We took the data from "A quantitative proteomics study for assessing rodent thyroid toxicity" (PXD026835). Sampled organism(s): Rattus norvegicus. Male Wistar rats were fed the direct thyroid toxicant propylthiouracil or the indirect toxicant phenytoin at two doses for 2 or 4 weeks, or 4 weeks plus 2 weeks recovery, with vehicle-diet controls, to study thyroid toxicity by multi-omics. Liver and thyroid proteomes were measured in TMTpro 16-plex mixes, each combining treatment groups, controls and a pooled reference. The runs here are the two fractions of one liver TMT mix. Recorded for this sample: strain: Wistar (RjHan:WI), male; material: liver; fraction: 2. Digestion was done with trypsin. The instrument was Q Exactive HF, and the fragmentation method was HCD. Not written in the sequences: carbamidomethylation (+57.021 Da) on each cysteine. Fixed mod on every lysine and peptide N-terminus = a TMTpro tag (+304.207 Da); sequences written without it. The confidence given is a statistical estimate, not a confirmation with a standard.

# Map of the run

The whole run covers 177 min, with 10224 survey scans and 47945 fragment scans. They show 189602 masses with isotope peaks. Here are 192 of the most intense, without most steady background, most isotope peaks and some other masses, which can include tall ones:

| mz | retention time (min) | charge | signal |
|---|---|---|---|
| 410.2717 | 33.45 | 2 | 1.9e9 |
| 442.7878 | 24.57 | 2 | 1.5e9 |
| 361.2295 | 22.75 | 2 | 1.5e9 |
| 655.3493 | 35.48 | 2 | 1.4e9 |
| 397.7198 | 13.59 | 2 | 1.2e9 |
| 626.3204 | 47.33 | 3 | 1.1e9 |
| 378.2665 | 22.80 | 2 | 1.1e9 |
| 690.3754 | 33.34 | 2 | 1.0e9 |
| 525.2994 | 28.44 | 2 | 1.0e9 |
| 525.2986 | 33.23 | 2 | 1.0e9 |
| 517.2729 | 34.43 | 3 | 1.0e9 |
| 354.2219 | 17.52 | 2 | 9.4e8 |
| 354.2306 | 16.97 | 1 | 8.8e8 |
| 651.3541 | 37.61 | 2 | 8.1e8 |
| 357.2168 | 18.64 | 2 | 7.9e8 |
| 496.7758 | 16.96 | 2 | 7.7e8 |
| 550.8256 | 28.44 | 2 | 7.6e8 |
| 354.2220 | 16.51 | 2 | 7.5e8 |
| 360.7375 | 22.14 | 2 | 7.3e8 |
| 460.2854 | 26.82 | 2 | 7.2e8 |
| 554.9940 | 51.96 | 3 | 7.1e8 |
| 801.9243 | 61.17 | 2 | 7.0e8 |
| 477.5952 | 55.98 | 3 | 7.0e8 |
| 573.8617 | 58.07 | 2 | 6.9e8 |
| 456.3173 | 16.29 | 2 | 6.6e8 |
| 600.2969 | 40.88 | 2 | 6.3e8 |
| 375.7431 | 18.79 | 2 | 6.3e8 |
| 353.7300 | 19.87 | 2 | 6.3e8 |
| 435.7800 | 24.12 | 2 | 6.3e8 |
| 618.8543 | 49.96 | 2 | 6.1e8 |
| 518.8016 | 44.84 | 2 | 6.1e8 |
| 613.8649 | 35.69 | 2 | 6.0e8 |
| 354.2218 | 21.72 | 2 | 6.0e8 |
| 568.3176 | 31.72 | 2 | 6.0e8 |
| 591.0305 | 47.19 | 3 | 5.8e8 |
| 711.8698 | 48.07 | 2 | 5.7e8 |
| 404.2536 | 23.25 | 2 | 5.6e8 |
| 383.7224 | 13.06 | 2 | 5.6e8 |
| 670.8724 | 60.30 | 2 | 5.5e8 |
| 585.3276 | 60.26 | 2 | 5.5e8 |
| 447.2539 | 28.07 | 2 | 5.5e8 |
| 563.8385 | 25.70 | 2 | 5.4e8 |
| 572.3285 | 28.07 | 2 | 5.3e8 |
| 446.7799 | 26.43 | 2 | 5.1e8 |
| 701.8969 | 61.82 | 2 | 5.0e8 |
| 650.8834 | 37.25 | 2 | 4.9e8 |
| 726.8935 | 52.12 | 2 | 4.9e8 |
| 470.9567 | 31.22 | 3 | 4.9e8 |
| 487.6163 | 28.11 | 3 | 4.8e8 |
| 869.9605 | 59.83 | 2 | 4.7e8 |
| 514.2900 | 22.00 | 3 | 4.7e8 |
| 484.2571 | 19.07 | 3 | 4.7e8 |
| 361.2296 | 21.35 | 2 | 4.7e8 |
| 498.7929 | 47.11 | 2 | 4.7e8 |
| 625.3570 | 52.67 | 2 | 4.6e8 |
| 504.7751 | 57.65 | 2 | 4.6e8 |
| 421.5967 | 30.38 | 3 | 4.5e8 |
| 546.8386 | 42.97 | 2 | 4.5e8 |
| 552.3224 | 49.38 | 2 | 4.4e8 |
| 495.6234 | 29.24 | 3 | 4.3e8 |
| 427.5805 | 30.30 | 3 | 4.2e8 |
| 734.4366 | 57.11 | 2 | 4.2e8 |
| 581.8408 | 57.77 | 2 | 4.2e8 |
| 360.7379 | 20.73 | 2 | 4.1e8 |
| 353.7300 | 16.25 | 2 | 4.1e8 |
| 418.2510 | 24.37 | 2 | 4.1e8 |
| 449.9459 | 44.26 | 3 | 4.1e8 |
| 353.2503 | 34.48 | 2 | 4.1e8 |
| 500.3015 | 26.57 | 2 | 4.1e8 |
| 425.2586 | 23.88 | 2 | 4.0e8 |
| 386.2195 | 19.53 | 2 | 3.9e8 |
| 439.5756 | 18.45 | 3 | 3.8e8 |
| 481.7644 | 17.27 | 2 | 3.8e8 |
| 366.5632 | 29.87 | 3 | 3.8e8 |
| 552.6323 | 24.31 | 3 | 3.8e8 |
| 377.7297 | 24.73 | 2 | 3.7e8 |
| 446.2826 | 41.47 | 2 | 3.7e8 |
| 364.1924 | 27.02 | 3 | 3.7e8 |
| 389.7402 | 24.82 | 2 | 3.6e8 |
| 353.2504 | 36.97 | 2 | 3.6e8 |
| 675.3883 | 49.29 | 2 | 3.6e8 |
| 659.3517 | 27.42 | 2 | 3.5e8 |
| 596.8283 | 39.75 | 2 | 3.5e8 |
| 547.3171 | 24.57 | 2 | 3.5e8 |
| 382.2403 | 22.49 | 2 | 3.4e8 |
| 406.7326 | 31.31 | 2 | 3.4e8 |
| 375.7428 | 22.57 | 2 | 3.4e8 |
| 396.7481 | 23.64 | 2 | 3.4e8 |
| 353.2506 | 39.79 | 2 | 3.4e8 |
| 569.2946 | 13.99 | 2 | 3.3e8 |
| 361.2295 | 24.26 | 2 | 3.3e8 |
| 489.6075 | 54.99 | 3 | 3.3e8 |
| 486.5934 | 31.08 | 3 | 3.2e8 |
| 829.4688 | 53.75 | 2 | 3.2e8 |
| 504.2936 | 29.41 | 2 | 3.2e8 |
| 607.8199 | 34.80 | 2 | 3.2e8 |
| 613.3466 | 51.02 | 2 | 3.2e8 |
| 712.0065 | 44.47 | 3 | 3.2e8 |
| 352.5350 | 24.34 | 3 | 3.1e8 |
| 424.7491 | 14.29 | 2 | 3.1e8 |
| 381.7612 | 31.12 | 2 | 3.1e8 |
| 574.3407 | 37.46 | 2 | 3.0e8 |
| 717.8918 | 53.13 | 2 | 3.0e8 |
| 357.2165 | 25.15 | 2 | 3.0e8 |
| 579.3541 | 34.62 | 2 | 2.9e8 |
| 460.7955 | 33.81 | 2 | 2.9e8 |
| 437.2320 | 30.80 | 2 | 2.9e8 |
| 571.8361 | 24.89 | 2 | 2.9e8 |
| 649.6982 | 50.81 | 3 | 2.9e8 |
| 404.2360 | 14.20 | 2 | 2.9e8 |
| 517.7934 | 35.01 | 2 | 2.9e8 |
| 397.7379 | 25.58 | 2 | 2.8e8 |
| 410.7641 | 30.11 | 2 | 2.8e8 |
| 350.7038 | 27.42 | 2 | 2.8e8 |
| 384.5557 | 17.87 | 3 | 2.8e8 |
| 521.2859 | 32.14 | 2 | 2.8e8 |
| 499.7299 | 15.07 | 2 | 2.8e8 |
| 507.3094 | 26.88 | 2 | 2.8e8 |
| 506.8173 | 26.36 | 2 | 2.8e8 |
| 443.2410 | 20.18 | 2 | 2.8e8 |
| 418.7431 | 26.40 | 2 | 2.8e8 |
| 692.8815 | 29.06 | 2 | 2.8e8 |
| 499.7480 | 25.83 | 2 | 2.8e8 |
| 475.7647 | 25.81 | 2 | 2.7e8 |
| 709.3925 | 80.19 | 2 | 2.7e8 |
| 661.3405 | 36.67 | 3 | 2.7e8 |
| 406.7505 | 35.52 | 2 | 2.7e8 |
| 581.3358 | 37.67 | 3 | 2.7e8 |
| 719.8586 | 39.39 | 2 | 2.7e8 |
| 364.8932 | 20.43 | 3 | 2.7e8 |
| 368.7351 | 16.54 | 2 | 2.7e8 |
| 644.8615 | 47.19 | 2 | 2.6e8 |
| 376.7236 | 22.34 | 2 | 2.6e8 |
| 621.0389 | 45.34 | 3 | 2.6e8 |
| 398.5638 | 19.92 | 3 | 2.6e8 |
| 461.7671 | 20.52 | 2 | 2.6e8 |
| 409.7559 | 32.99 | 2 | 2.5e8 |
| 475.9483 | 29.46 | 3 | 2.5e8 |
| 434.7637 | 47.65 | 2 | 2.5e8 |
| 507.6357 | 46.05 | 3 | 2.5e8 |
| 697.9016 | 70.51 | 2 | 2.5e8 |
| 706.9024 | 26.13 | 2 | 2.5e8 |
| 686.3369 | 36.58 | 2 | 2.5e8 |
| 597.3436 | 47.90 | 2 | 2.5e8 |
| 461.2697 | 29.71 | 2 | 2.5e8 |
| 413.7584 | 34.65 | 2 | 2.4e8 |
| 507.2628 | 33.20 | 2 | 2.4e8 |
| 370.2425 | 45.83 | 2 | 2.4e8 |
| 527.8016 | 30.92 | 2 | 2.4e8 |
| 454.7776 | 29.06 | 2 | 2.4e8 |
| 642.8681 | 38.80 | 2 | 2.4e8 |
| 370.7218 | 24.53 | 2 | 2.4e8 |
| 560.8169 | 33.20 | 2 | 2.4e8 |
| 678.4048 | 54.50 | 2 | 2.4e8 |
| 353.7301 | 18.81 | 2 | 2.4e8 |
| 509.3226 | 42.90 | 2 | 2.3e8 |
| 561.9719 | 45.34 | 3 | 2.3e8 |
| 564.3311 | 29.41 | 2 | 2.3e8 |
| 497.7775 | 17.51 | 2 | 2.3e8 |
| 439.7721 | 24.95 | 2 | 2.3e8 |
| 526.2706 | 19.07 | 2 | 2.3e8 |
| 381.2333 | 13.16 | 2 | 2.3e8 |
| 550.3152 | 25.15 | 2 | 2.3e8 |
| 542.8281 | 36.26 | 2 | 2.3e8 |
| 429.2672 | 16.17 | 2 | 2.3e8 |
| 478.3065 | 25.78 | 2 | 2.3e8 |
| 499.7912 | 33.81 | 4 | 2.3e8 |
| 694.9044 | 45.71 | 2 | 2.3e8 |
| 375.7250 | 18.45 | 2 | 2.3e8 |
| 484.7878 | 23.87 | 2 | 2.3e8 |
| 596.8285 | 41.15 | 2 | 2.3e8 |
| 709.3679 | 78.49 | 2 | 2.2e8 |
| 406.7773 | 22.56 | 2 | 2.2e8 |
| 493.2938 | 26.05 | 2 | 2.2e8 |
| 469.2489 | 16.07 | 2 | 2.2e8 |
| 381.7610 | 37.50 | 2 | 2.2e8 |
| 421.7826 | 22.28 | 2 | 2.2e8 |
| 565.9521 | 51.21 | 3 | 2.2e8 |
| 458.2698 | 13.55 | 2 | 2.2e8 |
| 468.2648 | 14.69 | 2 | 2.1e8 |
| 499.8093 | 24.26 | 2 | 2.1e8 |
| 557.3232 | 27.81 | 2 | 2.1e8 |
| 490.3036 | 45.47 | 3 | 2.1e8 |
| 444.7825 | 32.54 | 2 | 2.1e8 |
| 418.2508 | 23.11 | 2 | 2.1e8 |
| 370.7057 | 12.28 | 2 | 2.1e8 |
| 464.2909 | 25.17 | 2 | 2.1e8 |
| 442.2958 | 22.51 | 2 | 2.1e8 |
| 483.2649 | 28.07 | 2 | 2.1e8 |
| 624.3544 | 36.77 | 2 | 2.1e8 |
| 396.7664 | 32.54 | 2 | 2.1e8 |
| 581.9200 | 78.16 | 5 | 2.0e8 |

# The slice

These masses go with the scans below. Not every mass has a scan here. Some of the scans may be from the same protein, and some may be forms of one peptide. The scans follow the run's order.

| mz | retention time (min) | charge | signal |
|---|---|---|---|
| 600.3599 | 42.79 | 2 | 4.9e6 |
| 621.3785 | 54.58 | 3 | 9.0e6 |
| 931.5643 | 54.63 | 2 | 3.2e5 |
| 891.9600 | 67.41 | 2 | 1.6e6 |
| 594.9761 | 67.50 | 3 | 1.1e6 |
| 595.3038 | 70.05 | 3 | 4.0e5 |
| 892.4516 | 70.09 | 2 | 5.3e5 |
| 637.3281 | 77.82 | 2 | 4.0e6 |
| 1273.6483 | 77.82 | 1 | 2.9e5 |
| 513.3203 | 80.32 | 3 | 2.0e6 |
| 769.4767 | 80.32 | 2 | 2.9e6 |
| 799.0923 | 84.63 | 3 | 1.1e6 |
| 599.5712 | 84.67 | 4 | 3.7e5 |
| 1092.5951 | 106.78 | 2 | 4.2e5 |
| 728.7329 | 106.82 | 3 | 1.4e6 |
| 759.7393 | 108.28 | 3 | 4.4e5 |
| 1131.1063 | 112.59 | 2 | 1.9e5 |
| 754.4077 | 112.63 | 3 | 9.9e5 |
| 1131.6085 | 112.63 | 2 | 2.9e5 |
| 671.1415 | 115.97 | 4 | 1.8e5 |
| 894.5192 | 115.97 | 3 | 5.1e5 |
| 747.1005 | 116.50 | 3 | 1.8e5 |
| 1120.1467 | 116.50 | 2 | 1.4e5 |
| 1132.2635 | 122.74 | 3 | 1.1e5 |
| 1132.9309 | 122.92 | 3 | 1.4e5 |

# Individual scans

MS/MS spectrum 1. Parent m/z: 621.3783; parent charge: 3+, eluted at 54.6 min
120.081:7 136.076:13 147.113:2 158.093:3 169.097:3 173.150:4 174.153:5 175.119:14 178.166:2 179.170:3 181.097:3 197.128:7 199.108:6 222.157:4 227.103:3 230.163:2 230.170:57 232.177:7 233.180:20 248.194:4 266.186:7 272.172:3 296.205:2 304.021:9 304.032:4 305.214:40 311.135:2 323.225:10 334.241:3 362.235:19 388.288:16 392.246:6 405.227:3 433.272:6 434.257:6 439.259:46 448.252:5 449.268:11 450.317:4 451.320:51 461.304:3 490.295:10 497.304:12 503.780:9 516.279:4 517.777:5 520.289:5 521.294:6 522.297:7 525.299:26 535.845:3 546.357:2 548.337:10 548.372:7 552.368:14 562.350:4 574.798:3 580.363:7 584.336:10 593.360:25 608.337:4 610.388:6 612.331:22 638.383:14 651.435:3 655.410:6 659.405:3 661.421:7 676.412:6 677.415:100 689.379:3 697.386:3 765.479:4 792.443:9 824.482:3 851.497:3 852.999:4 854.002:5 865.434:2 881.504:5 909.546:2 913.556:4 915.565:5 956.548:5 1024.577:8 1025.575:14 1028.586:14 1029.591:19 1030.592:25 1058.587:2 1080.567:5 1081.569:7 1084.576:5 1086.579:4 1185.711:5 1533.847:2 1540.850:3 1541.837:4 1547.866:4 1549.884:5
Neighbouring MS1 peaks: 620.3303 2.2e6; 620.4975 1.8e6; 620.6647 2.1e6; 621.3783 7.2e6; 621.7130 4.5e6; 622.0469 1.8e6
Annotated peaks: 451.32 = y1, 580.36 = y2, 677.42 = y3, 792.44 = y4, 362.24 = b1, 525.30 = b2, 638.38 = b3, 535.85 = b4++, 1185.71 = b5, 593.36 = b5++, 562.35 = y2-H2O, 659.41 = y3-H2O, 334.24 = a1, 497.30 = a2, 610.39 = a3, 661.42 = LKD internal, 824.48 = YLKD internal, 136.08 = imm. Y, 305.21 = tag ion
Putative peptide: GYLKDPEK 99%
From: Long-chain-fatty-acid--CoA ligase 5 (Acsl5, O88813)

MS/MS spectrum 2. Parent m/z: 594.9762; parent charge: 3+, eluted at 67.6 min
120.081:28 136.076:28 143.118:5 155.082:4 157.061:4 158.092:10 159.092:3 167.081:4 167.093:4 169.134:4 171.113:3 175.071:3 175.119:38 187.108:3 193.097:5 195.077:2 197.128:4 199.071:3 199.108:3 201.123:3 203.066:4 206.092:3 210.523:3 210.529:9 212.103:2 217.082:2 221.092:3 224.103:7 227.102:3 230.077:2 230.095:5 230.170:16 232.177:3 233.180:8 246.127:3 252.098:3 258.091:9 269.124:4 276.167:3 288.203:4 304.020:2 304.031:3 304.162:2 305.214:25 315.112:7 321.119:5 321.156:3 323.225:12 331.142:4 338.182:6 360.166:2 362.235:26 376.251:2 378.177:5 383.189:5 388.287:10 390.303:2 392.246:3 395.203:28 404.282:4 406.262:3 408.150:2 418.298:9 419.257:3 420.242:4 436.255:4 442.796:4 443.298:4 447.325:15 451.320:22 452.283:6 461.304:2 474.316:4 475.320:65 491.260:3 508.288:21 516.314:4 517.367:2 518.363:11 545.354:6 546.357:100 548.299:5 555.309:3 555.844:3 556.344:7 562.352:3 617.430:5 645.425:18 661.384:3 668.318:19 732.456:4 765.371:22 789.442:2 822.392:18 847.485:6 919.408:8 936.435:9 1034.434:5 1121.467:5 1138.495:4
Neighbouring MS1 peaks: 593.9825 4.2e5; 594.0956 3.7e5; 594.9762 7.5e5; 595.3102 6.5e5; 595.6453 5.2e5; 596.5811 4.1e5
Annotated peaks: 175.12 = y1, 338.18 = y2, 395.20 = y3, 508.29 = y4, 668.32 = y5, 765.37 = y6, 383.19 = y6++, 822.39 = y7, 936.44 = y8, 1138.50 = y10, 362.24 = b1, 475.32 = b2, 546.36 = b3, 645.43 = b4, 732.46 = b5, 847.49 = b6, 158.09 = y1-NH3, 321.16 = y2-NH3, 378.18 = y3-NH3, 491.26 = y4-NH3, 919.41 = y8-NH3, 1034.43 = y9-NH3, 1121.47 = y10-NH3, 447.33 = a2, 518.36 = a3, 617.43 = a4, 143.12 = AV-CO internal, 155.08 = GP internal, 171.11 = AV internal, 175.07 = SD-CO internal, 187.11 = VS internal, 193.10 = GY-CO internal, 203.07 = SD internal, 221.09 = GY internal, 230.08 = DN internal, 230.10 = PC-CO internal, 258.09 = PC internal, 269.12 = NGP internal, 315.11 = GPC internal, 331.14 = CLG internal, 136.08 = imm. Y, 305.21 = tag ion
Putative peptide: GLAVSDNGPCLGYR 99%
From: Long-chain-fatty-acid--CoA ligase 5 (Acsl5, O88813)

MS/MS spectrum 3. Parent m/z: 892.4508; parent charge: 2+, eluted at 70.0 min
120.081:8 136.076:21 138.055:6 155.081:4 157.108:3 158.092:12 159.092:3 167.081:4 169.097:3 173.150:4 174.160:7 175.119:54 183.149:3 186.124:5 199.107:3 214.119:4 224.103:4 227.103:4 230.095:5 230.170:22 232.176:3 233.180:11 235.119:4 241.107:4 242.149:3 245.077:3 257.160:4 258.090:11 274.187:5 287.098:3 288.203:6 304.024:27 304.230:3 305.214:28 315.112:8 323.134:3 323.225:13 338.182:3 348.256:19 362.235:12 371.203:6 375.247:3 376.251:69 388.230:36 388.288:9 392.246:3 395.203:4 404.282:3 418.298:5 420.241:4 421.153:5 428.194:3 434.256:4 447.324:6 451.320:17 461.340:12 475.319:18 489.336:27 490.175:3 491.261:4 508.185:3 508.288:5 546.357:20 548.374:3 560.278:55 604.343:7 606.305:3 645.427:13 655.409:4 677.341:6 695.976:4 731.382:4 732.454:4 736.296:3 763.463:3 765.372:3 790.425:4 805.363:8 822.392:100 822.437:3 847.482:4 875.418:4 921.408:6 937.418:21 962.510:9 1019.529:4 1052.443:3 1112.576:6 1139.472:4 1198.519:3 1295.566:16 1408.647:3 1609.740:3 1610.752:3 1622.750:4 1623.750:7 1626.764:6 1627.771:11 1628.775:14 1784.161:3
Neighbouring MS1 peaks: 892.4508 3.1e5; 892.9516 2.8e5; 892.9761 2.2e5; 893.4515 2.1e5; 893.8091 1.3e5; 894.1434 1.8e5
Relative to scan 2, this peptide measures about 0.98 Da heavier. Recurring here: that scan's b5, b6, y1, y2, y3, y4, y6 and y7. Shifted by that mass: that scan's y8 to 937.42, y10 to 1139.47.
Annotated peaks: 175.12 = y1, 338.18 = y2, 395.20 = y3, 508.29 = y4, 765.37 = y6, 822.39 = y7, 937.42 = y8, 1052.44 = y9, 1139.47 = y10, 362.24 = b1, 475.32 = b2, 546.36 = b3, 645.43 = b4, 732.45 = b5, 847.48 = b6, 962.51 = b7, 1019.53 = b8, 157.11 = y1-H2O, 158.09 = y1-NH3, 491.26 = y4-NH3, 805.36 = y7-NH3, 447.32 = a2, 315.11 = GPC internal, 428.19 = GPCL internal, 136.08 = imm. Y, 305.21 = tag ion
Putative peptide: GLAVSDN(+0.98)GPCLGYR 99%
From: Long-chain-fatty-acid--CoA ligase 5 (Acsl5, O88813)

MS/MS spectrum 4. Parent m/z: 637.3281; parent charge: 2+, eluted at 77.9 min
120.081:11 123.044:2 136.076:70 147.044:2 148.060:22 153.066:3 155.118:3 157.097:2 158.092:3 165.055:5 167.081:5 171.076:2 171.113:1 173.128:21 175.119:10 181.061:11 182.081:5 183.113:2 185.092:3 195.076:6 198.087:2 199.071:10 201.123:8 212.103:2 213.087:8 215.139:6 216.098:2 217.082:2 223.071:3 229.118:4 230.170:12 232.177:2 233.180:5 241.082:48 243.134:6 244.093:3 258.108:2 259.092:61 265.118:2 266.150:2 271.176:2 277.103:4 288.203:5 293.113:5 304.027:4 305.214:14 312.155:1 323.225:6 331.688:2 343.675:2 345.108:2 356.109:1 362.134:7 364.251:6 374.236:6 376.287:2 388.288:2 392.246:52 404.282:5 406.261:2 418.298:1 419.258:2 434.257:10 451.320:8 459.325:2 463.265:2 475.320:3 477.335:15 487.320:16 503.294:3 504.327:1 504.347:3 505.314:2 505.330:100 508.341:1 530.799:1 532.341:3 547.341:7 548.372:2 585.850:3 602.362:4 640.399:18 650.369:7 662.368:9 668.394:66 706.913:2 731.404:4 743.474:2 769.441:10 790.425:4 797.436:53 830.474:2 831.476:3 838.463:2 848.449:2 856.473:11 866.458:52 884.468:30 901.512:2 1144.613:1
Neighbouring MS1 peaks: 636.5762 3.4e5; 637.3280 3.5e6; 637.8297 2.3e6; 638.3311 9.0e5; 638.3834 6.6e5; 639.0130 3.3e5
Annotated peaks: 148.06 = y1, 277.10 = y2, 392.25 = b1, 505.33 = b2, 668.39 = b3, 797.44 = b4, 884.47 = b5, 259.09 = y2-H2O, 487.32 = b2-H2O, 866.46 = b5-H2O, 364.25 = a1, 477.34 = a2, 640.40 = a3, 769.44 = a4, 856.47 = a5, 173.13 = SI-CO internal, 183.11 = SI-H2O internal, 199.07 = ES-H2O internal, 201.12 = SI internal, 215.14 = IE-CO internal, 217.08 = ES internal, 243.13 = IE internal, 265.12 = YE-CO internal, 293.11 = YE internal, 136.08 = imm. Y, 305.21 = tag ion
Putative peptide: SLYESIEE 99%
From: Long-chain-fatty-acid--CoA ligase 5 (Acsl5, O88813)

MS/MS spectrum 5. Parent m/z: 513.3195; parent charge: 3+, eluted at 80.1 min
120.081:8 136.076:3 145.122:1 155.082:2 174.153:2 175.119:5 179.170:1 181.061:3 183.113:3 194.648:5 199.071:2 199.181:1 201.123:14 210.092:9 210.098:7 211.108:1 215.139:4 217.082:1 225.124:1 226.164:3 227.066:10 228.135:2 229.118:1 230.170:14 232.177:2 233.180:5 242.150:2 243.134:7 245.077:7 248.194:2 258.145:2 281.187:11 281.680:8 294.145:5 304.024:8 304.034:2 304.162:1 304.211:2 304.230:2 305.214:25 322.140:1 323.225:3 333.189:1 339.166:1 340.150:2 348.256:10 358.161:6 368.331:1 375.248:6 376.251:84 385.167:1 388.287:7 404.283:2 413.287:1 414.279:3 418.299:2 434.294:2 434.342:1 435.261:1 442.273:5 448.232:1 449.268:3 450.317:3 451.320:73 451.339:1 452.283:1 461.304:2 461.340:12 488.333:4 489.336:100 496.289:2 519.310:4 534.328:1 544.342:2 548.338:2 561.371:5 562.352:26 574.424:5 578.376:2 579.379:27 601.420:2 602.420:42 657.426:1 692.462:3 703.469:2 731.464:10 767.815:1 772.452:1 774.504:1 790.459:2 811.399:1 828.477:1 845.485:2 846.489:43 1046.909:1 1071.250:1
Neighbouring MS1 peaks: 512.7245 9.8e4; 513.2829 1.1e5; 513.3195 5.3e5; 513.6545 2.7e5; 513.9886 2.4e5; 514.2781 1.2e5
Annotated peaks: 451.32 = y1, 226.16 = y1++, 579.38 = y2, 692.46 = y3, 376.25 = b1, 489.34 = b2, 602.42 = b3, 731.46 = b4, 846.49 = b5, 434.29 = y1-NH3, 561.37 = y2-H2O, 562.35 = y2-NH3, 281.68 = y2-NH3++, 790.46 = y4-NH3, 828.48 = b5-H2O, 348.26 = a1, 461.34 = a2, 574.42 = a3, 703.47 = a4, 201.12 = DL-CO internal, 215.14 = LE-CO internal, 217.08 = ED-CO internal, 225.12 = LE-H2O internal, 227.07 = ED-H2O internal, 229.12 = DL internal, 242.15 = LQ internal, 243.13 = LE internal, 245.08 = ED internal, 340.15 = LED-H2O internal, 358.16 = LED internal, 305.21 = tag ion
Putative peptide: AILEDLQK 99%
From: Long-chain-fatty-acid--CoA ligase 5 (Acsl5, O88813)

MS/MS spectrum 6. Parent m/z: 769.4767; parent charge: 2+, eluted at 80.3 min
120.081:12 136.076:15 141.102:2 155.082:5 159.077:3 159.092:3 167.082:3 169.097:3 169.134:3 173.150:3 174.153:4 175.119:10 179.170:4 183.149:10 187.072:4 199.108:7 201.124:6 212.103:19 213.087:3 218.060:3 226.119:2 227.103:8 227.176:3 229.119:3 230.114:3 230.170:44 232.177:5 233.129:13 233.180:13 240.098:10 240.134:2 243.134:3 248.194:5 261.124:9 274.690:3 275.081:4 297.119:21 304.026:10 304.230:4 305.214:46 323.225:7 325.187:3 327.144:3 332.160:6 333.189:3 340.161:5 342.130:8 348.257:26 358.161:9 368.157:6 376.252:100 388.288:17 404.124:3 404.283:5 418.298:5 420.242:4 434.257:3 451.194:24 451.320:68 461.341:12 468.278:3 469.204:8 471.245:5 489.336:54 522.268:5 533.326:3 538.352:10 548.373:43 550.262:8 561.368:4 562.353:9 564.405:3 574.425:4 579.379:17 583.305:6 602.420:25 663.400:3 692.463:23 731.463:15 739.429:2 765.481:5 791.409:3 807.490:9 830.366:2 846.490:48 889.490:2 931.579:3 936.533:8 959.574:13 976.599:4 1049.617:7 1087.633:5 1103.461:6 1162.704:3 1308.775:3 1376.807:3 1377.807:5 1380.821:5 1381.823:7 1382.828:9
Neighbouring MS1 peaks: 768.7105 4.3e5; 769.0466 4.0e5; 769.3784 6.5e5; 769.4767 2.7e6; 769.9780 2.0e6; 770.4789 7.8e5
The same neutral mass as scan 5, in a different charge state and at about the same time. Shared peaks include scan 5's b1, b2, b3, b4, b5, y1, y2 and y3.
Annotated peaks: 451.32 = y1, 579.38 = y2, 692.46 = y3, 807.49 = y4, 936.53 = y5, 1049.62 = y6, 1162.70 = y7, 376.25 = b1, 489.34 = b2, 602.42 = b3, 731.46 = b4, 846.49 = b5, 959.57 = b6, 1087.63 = b7, 561.37 = y2-H2O, 562.35 = y2-NH3, 348.26 = a1, 461.34 = a2, 574.43 = a3, 931.58 = a6, 201.12 = DL-CO internal, 227.18 = IL internal, 229.12 = DL internal, 243.13 = LE internal, 358.16 = LED internal, 471.25 = ILED internal, 305.21 = tag ion
Putative peptide: AILEDLQK 99%
From: Long-chain-fatty-acid--CoA ligase 5 (Acsl5, O88813)

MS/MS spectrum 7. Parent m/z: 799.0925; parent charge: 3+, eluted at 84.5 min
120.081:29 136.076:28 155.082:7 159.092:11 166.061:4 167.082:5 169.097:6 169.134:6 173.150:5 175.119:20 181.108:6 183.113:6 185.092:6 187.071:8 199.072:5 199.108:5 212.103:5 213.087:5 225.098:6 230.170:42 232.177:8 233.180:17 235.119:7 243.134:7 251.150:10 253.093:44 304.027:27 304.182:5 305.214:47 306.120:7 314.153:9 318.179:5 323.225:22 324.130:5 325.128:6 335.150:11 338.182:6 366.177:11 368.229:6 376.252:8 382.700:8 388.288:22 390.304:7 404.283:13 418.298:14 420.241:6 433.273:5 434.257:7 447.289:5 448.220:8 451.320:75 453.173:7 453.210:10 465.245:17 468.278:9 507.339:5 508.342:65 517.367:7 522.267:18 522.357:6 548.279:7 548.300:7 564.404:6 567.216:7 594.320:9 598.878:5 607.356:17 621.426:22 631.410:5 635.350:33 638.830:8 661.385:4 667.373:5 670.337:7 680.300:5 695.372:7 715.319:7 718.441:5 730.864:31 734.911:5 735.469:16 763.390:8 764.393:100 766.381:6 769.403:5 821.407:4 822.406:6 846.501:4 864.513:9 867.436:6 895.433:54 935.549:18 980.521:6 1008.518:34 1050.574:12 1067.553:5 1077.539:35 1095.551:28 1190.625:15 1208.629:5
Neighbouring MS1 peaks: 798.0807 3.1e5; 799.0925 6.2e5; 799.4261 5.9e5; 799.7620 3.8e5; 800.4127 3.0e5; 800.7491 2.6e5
Annotated peaks: 451.32 = y1, 508.34 = y2, 621.43 = y3, 735.47 = y4, 864.51 = y5, 935.55 = y6, 468.28 = y6++, 1050.57 = y7, 594.32 = y8++, 465.25 = b1, 522.27 = b2, 635.35 = b3, 764.39 = b4, 895.43 = b5, 1008.52 = b6, 1095.55 = b7, 1208.63 = b8, 730.86 = b10++, 766.38 = b11++, 718.44 = y4-NH3, 846.50 = y5-H2O, 1077.54 = b7-H2O, 1190.63 = b8-H2O, 607.36 = a3, 867.44 = a5, 980.52 = a6, 1067.55 = a7, 187.07 = DA internal, 225.10 = HD-CO internal, 243.13 = IE internal, 251.15 = LH internal, 253.09 = HD internal, 324.13 = HDA internal, 338.18 = SLH internal, 366.18 = LHD internal, 453.17 = HDAE internal, 453.21 = SLHD internal, 305.21 = tag ion
Putative peptide: CGIEMLSLHDAENLGK 99%
From: Long-chain-fatty-acid--CoA ligase 5 (Acsl5, O88813)

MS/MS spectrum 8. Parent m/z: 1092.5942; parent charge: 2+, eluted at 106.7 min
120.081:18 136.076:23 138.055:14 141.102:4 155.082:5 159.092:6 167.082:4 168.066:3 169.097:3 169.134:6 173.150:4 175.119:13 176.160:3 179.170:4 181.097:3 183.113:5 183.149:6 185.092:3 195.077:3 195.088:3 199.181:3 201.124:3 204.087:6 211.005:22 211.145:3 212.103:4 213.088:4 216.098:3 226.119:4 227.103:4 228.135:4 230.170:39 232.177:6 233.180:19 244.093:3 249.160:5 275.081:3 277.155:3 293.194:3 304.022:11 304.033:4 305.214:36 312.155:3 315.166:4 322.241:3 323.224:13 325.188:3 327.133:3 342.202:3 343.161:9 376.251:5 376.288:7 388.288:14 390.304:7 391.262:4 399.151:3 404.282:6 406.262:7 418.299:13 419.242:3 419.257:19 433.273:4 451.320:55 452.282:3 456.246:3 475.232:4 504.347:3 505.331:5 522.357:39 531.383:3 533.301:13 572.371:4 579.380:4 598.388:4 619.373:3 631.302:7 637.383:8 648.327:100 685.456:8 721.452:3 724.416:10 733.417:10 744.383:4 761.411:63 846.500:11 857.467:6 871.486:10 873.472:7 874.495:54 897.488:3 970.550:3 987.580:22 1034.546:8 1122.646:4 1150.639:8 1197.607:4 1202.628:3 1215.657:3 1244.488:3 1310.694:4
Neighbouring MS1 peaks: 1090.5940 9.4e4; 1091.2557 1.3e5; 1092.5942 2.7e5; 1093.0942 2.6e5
Annotated peaks: 451.32 = y1, 522.36 = y2, 637.38 = y3, 724.42 = y4, 871.49 = y5, 1034.55 = y6, 1197.61 = y7, 1310.69 = y8, 419.26 = b1, 533.30 = b2, 648.33 = b3, 761.41 = b4, 874.50 = b5, 987.58 = b6, 1150.64 = b7, 504.35 = y2-H2O, 505.33 = y2-NH3, 619.37 = y3-H2O, 631.30 = b3-NH3, 744.38 = b4-NH3, 857.47 = b5-NH3, 970.55 = b6-NH3, 391.26 = a1, 733.42 = a4, 846.50 = a5, 1122.65 = a7, 249.16 = LY-CO internal, 277.16 = LY internal, 327.13 = YY internal, 342.20 = DLI internal, 343.16 = NDL internal, 456.25 = NDLI internal, 120.08 = imm. F, 136.08 = imm. Y, 305.21 = tag ion
Putative peptide: NNDLILYYFSDAK 99%
From: Long-chain-fatty-acid--CoA ligase 5 (Acsl5, O88813)

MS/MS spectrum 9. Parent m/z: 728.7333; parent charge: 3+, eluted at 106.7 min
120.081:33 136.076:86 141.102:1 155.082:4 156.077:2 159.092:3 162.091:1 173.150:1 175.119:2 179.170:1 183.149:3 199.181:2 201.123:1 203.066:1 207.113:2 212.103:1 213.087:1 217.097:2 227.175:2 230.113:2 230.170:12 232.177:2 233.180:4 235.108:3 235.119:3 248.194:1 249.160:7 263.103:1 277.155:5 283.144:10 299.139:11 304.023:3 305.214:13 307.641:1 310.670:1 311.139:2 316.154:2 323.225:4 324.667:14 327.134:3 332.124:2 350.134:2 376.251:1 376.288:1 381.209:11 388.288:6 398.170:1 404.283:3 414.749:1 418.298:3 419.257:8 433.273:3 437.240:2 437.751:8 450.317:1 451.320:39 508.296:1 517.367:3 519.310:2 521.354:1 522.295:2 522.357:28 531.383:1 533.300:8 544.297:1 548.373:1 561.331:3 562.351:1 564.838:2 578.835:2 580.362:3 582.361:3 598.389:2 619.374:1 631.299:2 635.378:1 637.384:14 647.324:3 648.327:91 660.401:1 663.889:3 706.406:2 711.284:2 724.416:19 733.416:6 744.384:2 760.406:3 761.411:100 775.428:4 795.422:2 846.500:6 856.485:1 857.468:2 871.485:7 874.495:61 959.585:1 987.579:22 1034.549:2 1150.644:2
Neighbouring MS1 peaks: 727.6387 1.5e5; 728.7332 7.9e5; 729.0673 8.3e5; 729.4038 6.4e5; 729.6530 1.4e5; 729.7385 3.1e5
The same neutral mass as scan 8, in a different charge state and at about the same time. The peaks in common include scan 8's b6, b7, y1, y2, y3, y4, y5 and y6.
Annotated peaks: 451.32 = y1, 522.36 = y2, 637.38 = y3, 724.42 = y4, 871.49 = y5, 1034.55 = y6, 419.26 = b1, 533.30 = b2, 648.33 = b3, 761.41 = b4, 874.50 = b5, 987.58 = b6, 1150.64 = b7, 619.37 = y3-H2O, 706.41 = y4-H2O, 631.30 = b3-NH3, 744.38 = b4-NH3, 856.49 = b5-H2O, 857.47 = b5-NH3, 733.42 = a4, 846.50 = a5, 959.59 = a6, 199.18 = LI-CO internal, 203.07 = SD internal, 207.11 = FS-CO internal, 217.10 = FS-H2O internal, 227.18 = LI internal, 235.11 = FS internal, 249.16 = LY-CO internal, 277.16 = LY internal, 283.14 = YF-CO internal, 299.14 = YY-CO internal, 311.14 = YF internal, 327.13 = YY internal, 332.12 = FSD-H2O internal, 350.13 = FSD internal, 398.17 = YFS internal, 120.08 = imm. F, 136.08 = imm. Y, 305.21 = tag ion
Putative peptide: NNDLILYYFSDAK 99%
From: Long-chain-fatty-acid--CoA ligase 5 (Acsl5, O88813)

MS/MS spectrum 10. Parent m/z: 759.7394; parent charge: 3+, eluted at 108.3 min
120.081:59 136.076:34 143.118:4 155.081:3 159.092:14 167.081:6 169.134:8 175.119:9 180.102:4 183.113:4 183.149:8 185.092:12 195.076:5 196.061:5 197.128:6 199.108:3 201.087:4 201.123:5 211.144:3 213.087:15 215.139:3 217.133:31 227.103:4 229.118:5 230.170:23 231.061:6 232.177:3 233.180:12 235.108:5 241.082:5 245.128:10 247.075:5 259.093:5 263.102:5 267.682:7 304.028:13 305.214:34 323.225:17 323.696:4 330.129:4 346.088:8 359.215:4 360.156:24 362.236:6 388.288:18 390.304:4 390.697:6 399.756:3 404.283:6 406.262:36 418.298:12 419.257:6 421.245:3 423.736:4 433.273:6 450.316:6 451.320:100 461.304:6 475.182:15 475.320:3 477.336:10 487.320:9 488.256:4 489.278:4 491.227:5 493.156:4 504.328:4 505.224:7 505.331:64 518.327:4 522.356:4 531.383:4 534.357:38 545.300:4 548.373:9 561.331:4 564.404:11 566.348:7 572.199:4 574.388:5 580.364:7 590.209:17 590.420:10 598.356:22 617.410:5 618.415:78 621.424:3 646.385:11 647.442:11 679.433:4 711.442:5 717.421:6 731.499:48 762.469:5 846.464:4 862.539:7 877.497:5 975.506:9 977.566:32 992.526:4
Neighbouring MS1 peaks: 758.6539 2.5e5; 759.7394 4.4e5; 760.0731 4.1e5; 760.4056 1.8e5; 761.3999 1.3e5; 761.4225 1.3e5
Annotated peaks: 451.32 = y1, 598.36 = y2, 711.44 = y3, 406.26 = b1, 505.33 = b2, 618.42 = b3, 731.50 = b4, 862.54 = b5, 977.57 = b6, 534.36 = y2-CH4SO, 647.44 = y3-CH4SO, 762.47 = y4-CH4SO, 877.50 = y5-CH4SO, 992.53 = y6-CH4SO, 487.32 = b2-H2O, 477.34 = a2, 590.42 = a3, 185.09 = DP-CO internal, 201.12 = DL-CO internal, 213.09 = DP internal, 217.13 = PF-CO internal, 229.12 = DL internal, 231.06 = DD internal, 235.11 = FD-CO internal, 245.13 = PF internal, 247.08 = MD internal, 263.10 = FD internal, 346.09 = DDD internal, 360.16 = DPF internal, 475.18 = DPFD internal, 493.16 = FDDD internal, 590.21 = PFDDD internal, 120.08 = imm. F, 305.21 = tag ion
Putative peptide: TVILMDPFDDDLM(+15.99)K 99%
From: Long-chain-fatty-acid--CoA ligase 5 (Acsl5, O88813)

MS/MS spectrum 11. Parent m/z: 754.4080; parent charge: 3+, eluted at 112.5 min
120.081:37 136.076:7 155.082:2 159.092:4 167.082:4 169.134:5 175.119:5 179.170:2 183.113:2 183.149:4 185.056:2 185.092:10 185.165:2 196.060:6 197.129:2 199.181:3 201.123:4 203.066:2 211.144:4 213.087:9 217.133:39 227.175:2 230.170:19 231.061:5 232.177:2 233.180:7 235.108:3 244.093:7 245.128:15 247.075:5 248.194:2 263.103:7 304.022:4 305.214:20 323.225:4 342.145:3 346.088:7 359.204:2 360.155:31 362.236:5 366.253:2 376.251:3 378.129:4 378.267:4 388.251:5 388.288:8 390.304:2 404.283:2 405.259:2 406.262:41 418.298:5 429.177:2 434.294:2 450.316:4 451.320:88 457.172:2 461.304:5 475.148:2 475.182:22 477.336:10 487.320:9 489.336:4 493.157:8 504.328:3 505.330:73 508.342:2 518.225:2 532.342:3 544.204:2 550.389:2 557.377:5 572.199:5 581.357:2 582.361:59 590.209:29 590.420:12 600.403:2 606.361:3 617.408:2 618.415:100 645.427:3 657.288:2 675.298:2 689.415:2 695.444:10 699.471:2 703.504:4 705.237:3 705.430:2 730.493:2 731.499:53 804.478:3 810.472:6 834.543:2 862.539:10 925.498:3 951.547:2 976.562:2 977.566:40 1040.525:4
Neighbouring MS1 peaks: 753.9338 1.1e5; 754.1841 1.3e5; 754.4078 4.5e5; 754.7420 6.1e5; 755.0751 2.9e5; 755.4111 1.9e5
Relative to scan 10, the neutral mass is about 15.99 Da lighter. The peaks in common include that scan's b1, b2, b3, b4, b5, b6 and y1. Moved by the same mass: scan 10's y2 to 582.36, y3 to 695.44.
Annotated peaks: 451.32 = y1, 582.36 = y2, 695.44 = y3, 810.47 = y4, 925.50 = y5, 1040.53 = y6, 406.26 = b1, 505.33 = b2, 618.42 = b3, 731.50 = b4, 862.54 = b5, 977.57 = b6, 434.29 = y1-NH3, 487.32 = b2-H2O, 600.40 = b3-H2O, 378.27 = a1, 477.34 = a2, 590.42 = a3, 703.50 = a4, 834.54 = a5, 185.09 = DP-CO internal, 199.18 = IL-CO internal, 203.07 = DD-CO internal, 213.09 = DP internal, 217.13 = PF-CO internal, 227.18 = IL internal, 231.06 = DD internal, 235.11 = FD-CO internal, 245.13 = PF internal, 247.08 = MD internal, 263.10 = FD internal, 346.09 = DDD internal, 360.16 = DPF internal, 378.13 = FDD internal, 475.18 = DPFD internal, 493.16 = FDDD internal, 590.21 = PFDDD internal, 120.08 = imm. F, 305.21 = tag ion
Putative peptide: TVILMDPFDDDLMK 99%
From: Long-chain-fatty-acid--CoA ligase 5 (Acsl5, O88813)

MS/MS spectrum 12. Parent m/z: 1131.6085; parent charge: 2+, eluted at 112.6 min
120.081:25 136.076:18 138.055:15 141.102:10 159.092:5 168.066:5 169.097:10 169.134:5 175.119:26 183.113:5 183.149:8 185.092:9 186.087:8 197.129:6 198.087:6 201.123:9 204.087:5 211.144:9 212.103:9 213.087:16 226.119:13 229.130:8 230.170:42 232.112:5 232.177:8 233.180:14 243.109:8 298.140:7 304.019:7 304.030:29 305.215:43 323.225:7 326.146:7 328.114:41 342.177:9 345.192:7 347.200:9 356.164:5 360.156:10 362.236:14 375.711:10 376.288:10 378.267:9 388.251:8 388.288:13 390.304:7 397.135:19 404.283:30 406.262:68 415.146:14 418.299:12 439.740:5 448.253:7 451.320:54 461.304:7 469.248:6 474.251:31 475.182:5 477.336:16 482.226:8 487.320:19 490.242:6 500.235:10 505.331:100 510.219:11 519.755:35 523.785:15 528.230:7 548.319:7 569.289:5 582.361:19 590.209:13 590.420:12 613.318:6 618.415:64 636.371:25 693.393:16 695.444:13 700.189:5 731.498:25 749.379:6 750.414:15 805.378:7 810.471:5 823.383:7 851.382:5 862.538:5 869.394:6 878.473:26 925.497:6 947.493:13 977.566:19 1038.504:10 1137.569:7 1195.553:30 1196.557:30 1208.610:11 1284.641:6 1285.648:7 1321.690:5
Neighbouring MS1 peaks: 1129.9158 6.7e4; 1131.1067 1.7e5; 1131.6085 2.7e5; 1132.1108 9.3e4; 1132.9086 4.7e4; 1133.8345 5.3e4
Annotated peaks: 451.32 = y1, 582.36 = y2, 695.44 = y3, 810.47 = y4, 925.50 = y5, 1284.64 = y8, 406.26 = b1, 505.33 = b2, 618.42 = b3, 731.50 = b4, 862.54 = b5, 977.57 = b6, 487.32 = b2-H2O, 378.27 = a1, 477.34 = a2, 590.42 = a3, 360.16 = LMD internal, 475.18 = DPFD internal, 590.21 = PFDDD internal, 120.08 = imm. F, 305.22 = tag ion, 1285.65 = y8 M+1
Putative peptide: TVILMDPFDDDLMK at M+1 98%
From: Long-chain-fatty-acid--CoA ligase 5 (Acsl5, O88813)

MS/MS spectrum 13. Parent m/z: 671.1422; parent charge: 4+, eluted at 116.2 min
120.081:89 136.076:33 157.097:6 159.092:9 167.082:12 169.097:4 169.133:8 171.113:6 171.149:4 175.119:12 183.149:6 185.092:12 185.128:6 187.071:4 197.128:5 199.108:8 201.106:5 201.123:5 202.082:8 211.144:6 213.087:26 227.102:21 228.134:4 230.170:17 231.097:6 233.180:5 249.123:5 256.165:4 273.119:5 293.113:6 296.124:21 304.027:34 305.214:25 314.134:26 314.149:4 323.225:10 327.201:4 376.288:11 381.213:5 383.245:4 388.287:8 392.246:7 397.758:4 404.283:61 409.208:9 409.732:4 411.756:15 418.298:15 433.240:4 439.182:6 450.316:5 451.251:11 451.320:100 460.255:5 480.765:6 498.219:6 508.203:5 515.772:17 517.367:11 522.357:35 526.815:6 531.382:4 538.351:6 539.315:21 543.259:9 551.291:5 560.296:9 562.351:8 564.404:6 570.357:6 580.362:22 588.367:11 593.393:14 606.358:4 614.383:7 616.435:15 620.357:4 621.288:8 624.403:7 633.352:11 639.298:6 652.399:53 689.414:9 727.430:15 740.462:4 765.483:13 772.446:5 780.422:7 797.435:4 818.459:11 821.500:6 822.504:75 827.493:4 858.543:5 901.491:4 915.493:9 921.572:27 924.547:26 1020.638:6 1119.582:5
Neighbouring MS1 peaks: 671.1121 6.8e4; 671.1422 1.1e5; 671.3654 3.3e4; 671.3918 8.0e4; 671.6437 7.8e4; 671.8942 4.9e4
Annotated peaks: 451.32 = y1, 522.36 = y2, 593.39 = y3, 740.46 = y4, 827.49 = y5, 924.55 = y6, 392.25 = b1, 539.32 = b2, 652.40 = b3, 765.48 = b4, 822.50 = b5, 921.57 = b6, 1020.64 = b7, 624.40 = a3, 256.17 = GVV internal, 296.12 = PES-H2O internal, 314.13 = PES internal, 409.21 = VPDP internal, 439.18 = PDPE internal, 639.30 = PDPESL internal, 120.08 = imm. F, 305.21 = tag ion
Putative peptide: SFLIGVVVPDPESLPSFAAK 99%
From: Long-chain-fatty-acid--CoA ligase 5 (Acsl5, O88813)

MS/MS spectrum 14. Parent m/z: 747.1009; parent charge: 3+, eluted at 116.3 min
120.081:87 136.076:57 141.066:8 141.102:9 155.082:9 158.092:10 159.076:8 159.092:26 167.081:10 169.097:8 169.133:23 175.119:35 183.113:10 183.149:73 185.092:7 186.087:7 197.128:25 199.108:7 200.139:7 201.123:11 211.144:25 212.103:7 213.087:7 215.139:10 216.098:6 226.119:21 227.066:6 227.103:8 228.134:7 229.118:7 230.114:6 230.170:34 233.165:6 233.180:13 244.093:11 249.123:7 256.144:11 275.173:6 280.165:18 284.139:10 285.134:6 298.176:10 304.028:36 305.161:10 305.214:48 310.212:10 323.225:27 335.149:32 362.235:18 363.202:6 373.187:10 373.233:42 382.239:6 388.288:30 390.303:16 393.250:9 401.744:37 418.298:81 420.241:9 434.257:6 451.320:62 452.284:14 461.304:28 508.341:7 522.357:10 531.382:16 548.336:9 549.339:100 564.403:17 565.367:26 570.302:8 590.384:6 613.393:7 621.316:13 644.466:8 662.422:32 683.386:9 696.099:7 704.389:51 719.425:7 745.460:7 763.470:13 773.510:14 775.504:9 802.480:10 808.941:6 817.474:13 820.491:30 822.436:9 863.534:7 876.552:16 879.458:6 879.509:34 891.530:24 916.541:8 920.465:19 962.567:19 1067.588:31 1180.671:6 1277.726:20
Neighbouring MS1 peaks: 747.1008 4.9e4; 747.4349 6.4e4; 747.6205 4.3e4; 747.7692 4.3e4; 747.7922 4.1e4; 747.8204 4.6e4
Annotated peaks: 175.12 = y1, 570.30 = y4, 683.39 = y5, 879.51 = y7, 1067.59 = y9, 1180.67 = y10, 1277.73 = y11, 418.30 = b1, 549.34 = b2, 662.42 = b3, 763.47 = b4, 820.49 = b5, 891.53 = b6, 962.57 = b7, 158.09 = y1-NH3, 305.16 = y2-NH3, 745.46 = b4-H2O, 802.48 = b5-H2O, 390.30 = a1, 863.53 = a6, 212.10 = TGA-H2O internal, 230.11 = TGA internal, 280.17 = PIS-H2O internal, 298.18 = PIS internal, 310.21 = PVL internal, 120.08 = imm. F, 305.21 = tag ion
Putative peptide: LMITGAAPISTPVLTFFR 99%
From: Long-chain-fatty-acid--CoA ligase 5 (Acsl5, O88813)

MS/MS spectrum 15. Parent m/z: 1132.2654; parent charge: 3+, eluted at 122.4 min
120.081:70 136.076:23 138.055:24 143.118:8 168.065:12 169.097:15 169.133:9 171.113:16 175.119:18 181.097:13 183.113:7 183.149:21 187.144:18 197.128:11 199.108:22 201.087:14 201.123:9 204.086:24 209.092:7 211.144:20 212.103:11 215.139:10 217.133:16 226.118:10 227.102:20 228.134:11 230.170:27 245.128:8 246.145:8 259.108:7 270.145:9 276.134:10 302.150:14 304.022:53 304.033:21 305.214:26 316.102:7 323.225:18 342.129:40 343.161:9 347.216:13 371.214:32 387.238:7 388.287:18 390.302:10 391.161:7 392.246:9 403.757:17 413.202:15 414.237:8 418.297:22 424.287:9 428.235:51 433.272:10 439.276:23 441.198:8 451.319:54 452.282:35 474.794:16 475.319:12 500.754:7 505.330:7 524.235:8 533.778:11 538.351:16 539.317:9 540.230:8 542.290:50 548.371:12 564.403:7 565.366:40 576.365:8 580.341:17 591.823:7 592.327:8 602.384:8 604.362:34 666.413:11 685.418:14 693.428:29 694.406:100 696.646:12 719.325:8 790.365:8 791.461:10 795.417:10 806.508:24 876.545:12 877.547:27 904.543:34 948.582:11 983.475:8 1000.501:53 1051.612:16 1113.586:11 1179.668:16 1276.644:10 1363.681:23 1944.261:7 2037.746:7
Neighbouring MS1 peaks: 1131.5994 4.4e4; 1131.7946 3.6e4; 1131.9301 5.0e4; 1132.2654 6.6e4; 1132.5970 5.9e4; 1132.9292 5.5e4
Annotated peaks: 175.12 = y1, 226.12 = y3++, 719.33 = y5, 790.37 = y6, 1000.50 = y8, 500.75 = y8++, 1113.59 = y9, 1276.64 = y10, 1363.68 = y11, 452.28 = b1, 565.37 = b2, 694.41 = b3, 791.46 = b4, 904.54 = b5, 1051.61 = b6, 1179.67 = b7, 983.48 = y8-NH3, 424.29 = a1, 666.41 = a3, 876.55 = a5, 342.13 = PED internal, 441.20 = PEDV internal, 540.23 = PTPED internal, 120.08 = imm. F, 136.08 = imm. Y, 305.21 = tag ion
Putative peptide: FLEPIFQPTPEDVTISYLPLAHMFER 99%
From: Long-chain-fatty-acid--CoA ligase 5 (Acsl5, O88813)

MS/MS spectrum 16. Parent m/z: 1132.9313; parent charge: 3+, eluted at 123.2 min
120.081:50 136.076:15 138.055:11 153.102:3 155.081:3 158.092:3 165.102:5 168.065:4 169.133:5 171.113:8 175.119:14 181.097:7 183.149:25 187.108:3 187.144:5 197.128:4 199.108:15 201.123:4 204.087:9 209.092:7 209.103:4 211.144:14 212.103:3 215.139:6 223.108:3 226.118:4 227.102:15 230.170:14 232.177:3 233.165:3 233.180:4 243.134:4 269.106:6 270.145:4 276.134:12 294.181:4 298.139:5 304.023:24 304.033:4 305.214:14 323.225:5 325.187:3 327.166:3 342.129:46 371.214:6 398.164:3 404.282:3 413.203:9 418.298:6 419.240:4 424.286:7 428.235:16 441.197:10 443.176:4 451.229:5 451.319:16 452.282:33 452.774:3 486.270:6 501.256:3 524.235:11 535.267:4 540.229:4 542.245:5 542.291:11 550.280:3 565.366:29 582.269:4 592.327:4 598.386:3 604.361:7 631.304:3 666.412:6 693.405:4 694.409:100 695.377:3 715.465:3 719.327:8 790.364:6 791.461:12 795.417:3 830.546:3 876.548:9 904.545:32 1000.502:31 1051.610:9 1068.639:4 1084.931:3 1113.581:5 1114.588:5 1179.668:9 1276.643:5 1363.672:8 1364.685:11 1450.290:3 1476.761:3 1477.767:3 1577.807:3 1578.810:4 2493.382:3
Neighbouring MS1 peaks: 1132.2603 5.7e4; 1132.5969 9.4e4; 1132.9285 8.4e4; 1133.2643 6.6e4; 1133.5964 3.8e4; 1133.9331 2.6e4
Annotated peaks: 175.12 = y1, 451.23 = y3, 226.12 = y3++, 582.27 = y4, 719.33 = y5, 790.36 = y6, 1000.50 = y8, 1113.58 = y9, 1276.64 = y10, 1363.67 = y11, 1476.76 = y12, 1577.81 = y13, 452.28 = b1, 565.37 = b2, 694.41 = b3, 791.46 = b4, 904.55 = b5, 1051.61 = b6, 1179.67 = b7, 158.09 = y1-NH3, 424.29 = a1, 666.41 = a3, 876.55 = a5, 171.11 = PT-CO internal, 181.10 = PT-H2O internal, 183.15 = PI-CO internal, 187.14 = TI-CO internal, 197.13 = TI-H2O internal, 199.11 = PT internal, 201.12 = VT internal, 209.09 = EP-H2O internal, 209.10 = AH internal, 211.14 = PI internal, 215.14 = TI internal, 227.10 = EP internal, 243.13 = LE internal, 269.11 = HM internal, 276.13 = FQ internal, 327.17 = QPT internal, 342.13 = PED internal, 419.24 = PLAH internal, 441.20 = PEDV internal, 443.18 = TPED internal, 486.27 = PIFQ internal, 540.23 = PTPED internal, 542.25 = PEDVT internal, 550.28 = PLAHM internal, 120.08 = imm. F, 136.08 = imm. Y, 305.21 = tag ion, 1114.59 = y9 M+1, 1364.69 = y11 M+1, 1477.77 = y12 M+1, 1578.81 = y13 M+1
Putative peptide: FLEPIFQPTPEDVTISYLPLAHMFER at M+2 99%
From: Long-chain-fatty-acid--CoA ligase 5 (Acsl5, O88813)

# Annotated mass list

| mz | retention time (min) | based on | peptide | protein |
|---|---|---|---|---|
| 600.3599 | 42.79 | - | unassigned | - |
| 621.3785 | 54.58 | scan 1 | GYLKDPEK | Acsl5 |
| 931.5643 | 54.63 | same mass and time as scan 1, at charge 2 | GYLKDPEK | Acsl5 |
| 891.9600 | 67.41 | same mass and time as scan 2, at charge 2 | GLAVSDNGPCLGYR | Acsl5 |
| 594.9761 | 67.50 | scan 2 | GLAVSDNGPCLGYR | Acsl5 |
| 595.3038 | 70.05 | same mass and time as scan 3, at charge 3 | GLAVSDN(+0.98)GPCLGYR | Acsl5 |
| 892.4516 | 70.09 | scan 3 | GLAVSDN(+0.98)GPCLGYR | Acsl5 |
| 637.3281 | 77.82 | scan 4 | SLYESIEE | Acsl5 |
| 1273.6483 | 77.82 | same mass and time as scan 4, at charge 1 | SLYESIEE | Acsl5 |
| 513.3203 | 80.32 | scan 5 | AILEDLQK | Acsl5 |
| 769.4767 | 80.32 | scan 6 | AILEDLQK | Acsl5 |
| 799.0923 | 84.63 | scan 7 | CGIEMLSLHDAENLGK | Acsl5 |
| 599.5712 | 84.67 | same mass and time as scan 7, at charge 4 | CGIEMLSLHDAENLGK | Acsl5 |
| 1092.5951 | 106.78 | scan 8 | NNDLILYYFSDAK | Acsl5 |
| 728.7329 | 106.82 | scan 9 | NNDLILYYFSDAK | Acsl5 |
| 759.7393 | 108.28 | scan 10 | TVILMDPFDDDLM(+15.99)K | Acsl5 |
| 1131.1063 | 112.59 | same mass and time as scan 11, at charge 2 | TVILMDPFDDDLMK | Acsl5 |
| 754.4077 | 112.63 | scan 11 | TVILMDPFDDDLMK | Acsl5 |
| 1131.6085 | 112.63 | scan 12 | TVILMDPFDDDLMK at M+1 | Acsl5 |
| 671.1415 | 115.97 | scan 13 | SFLIGVVVPDPESLPSFAAK | Acsl5 |
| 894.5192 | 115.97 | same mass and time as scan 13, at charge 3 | SFLIGVVVPDPESLPSFAAK | Acsl5 |
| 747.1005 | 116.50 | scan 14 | LMITGAAPISTPVLTFFR | Acsl5 |
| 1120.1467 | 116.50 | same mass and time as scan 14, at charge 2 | LMITGAAPISTPVLTFFR | Acsl5 |
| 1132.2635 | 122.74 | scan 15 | FLEPIFQPTPEDVTISYLPLAHMFER | Acsl5 |
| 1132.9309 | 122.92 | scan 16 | FLEPIFQPTPEDVTISYLPLAHMFER at M+2 | Acsl5 |

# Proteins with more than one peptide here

- Scans 1, 2, 3, 4, 5, 6, 7, 8, 9, 10, 11, 12, 13, 14, 15 and 16: 10 peptides of Long-chain-fatty-acid--CoA ligase 5 (Acsl5, O88813). These scans cover residues 63-75, 84-97, 208-221, 226-241, 288-313, 415-432, 503-510, 580-599, 618-625 and 676-683 of its 683 residues.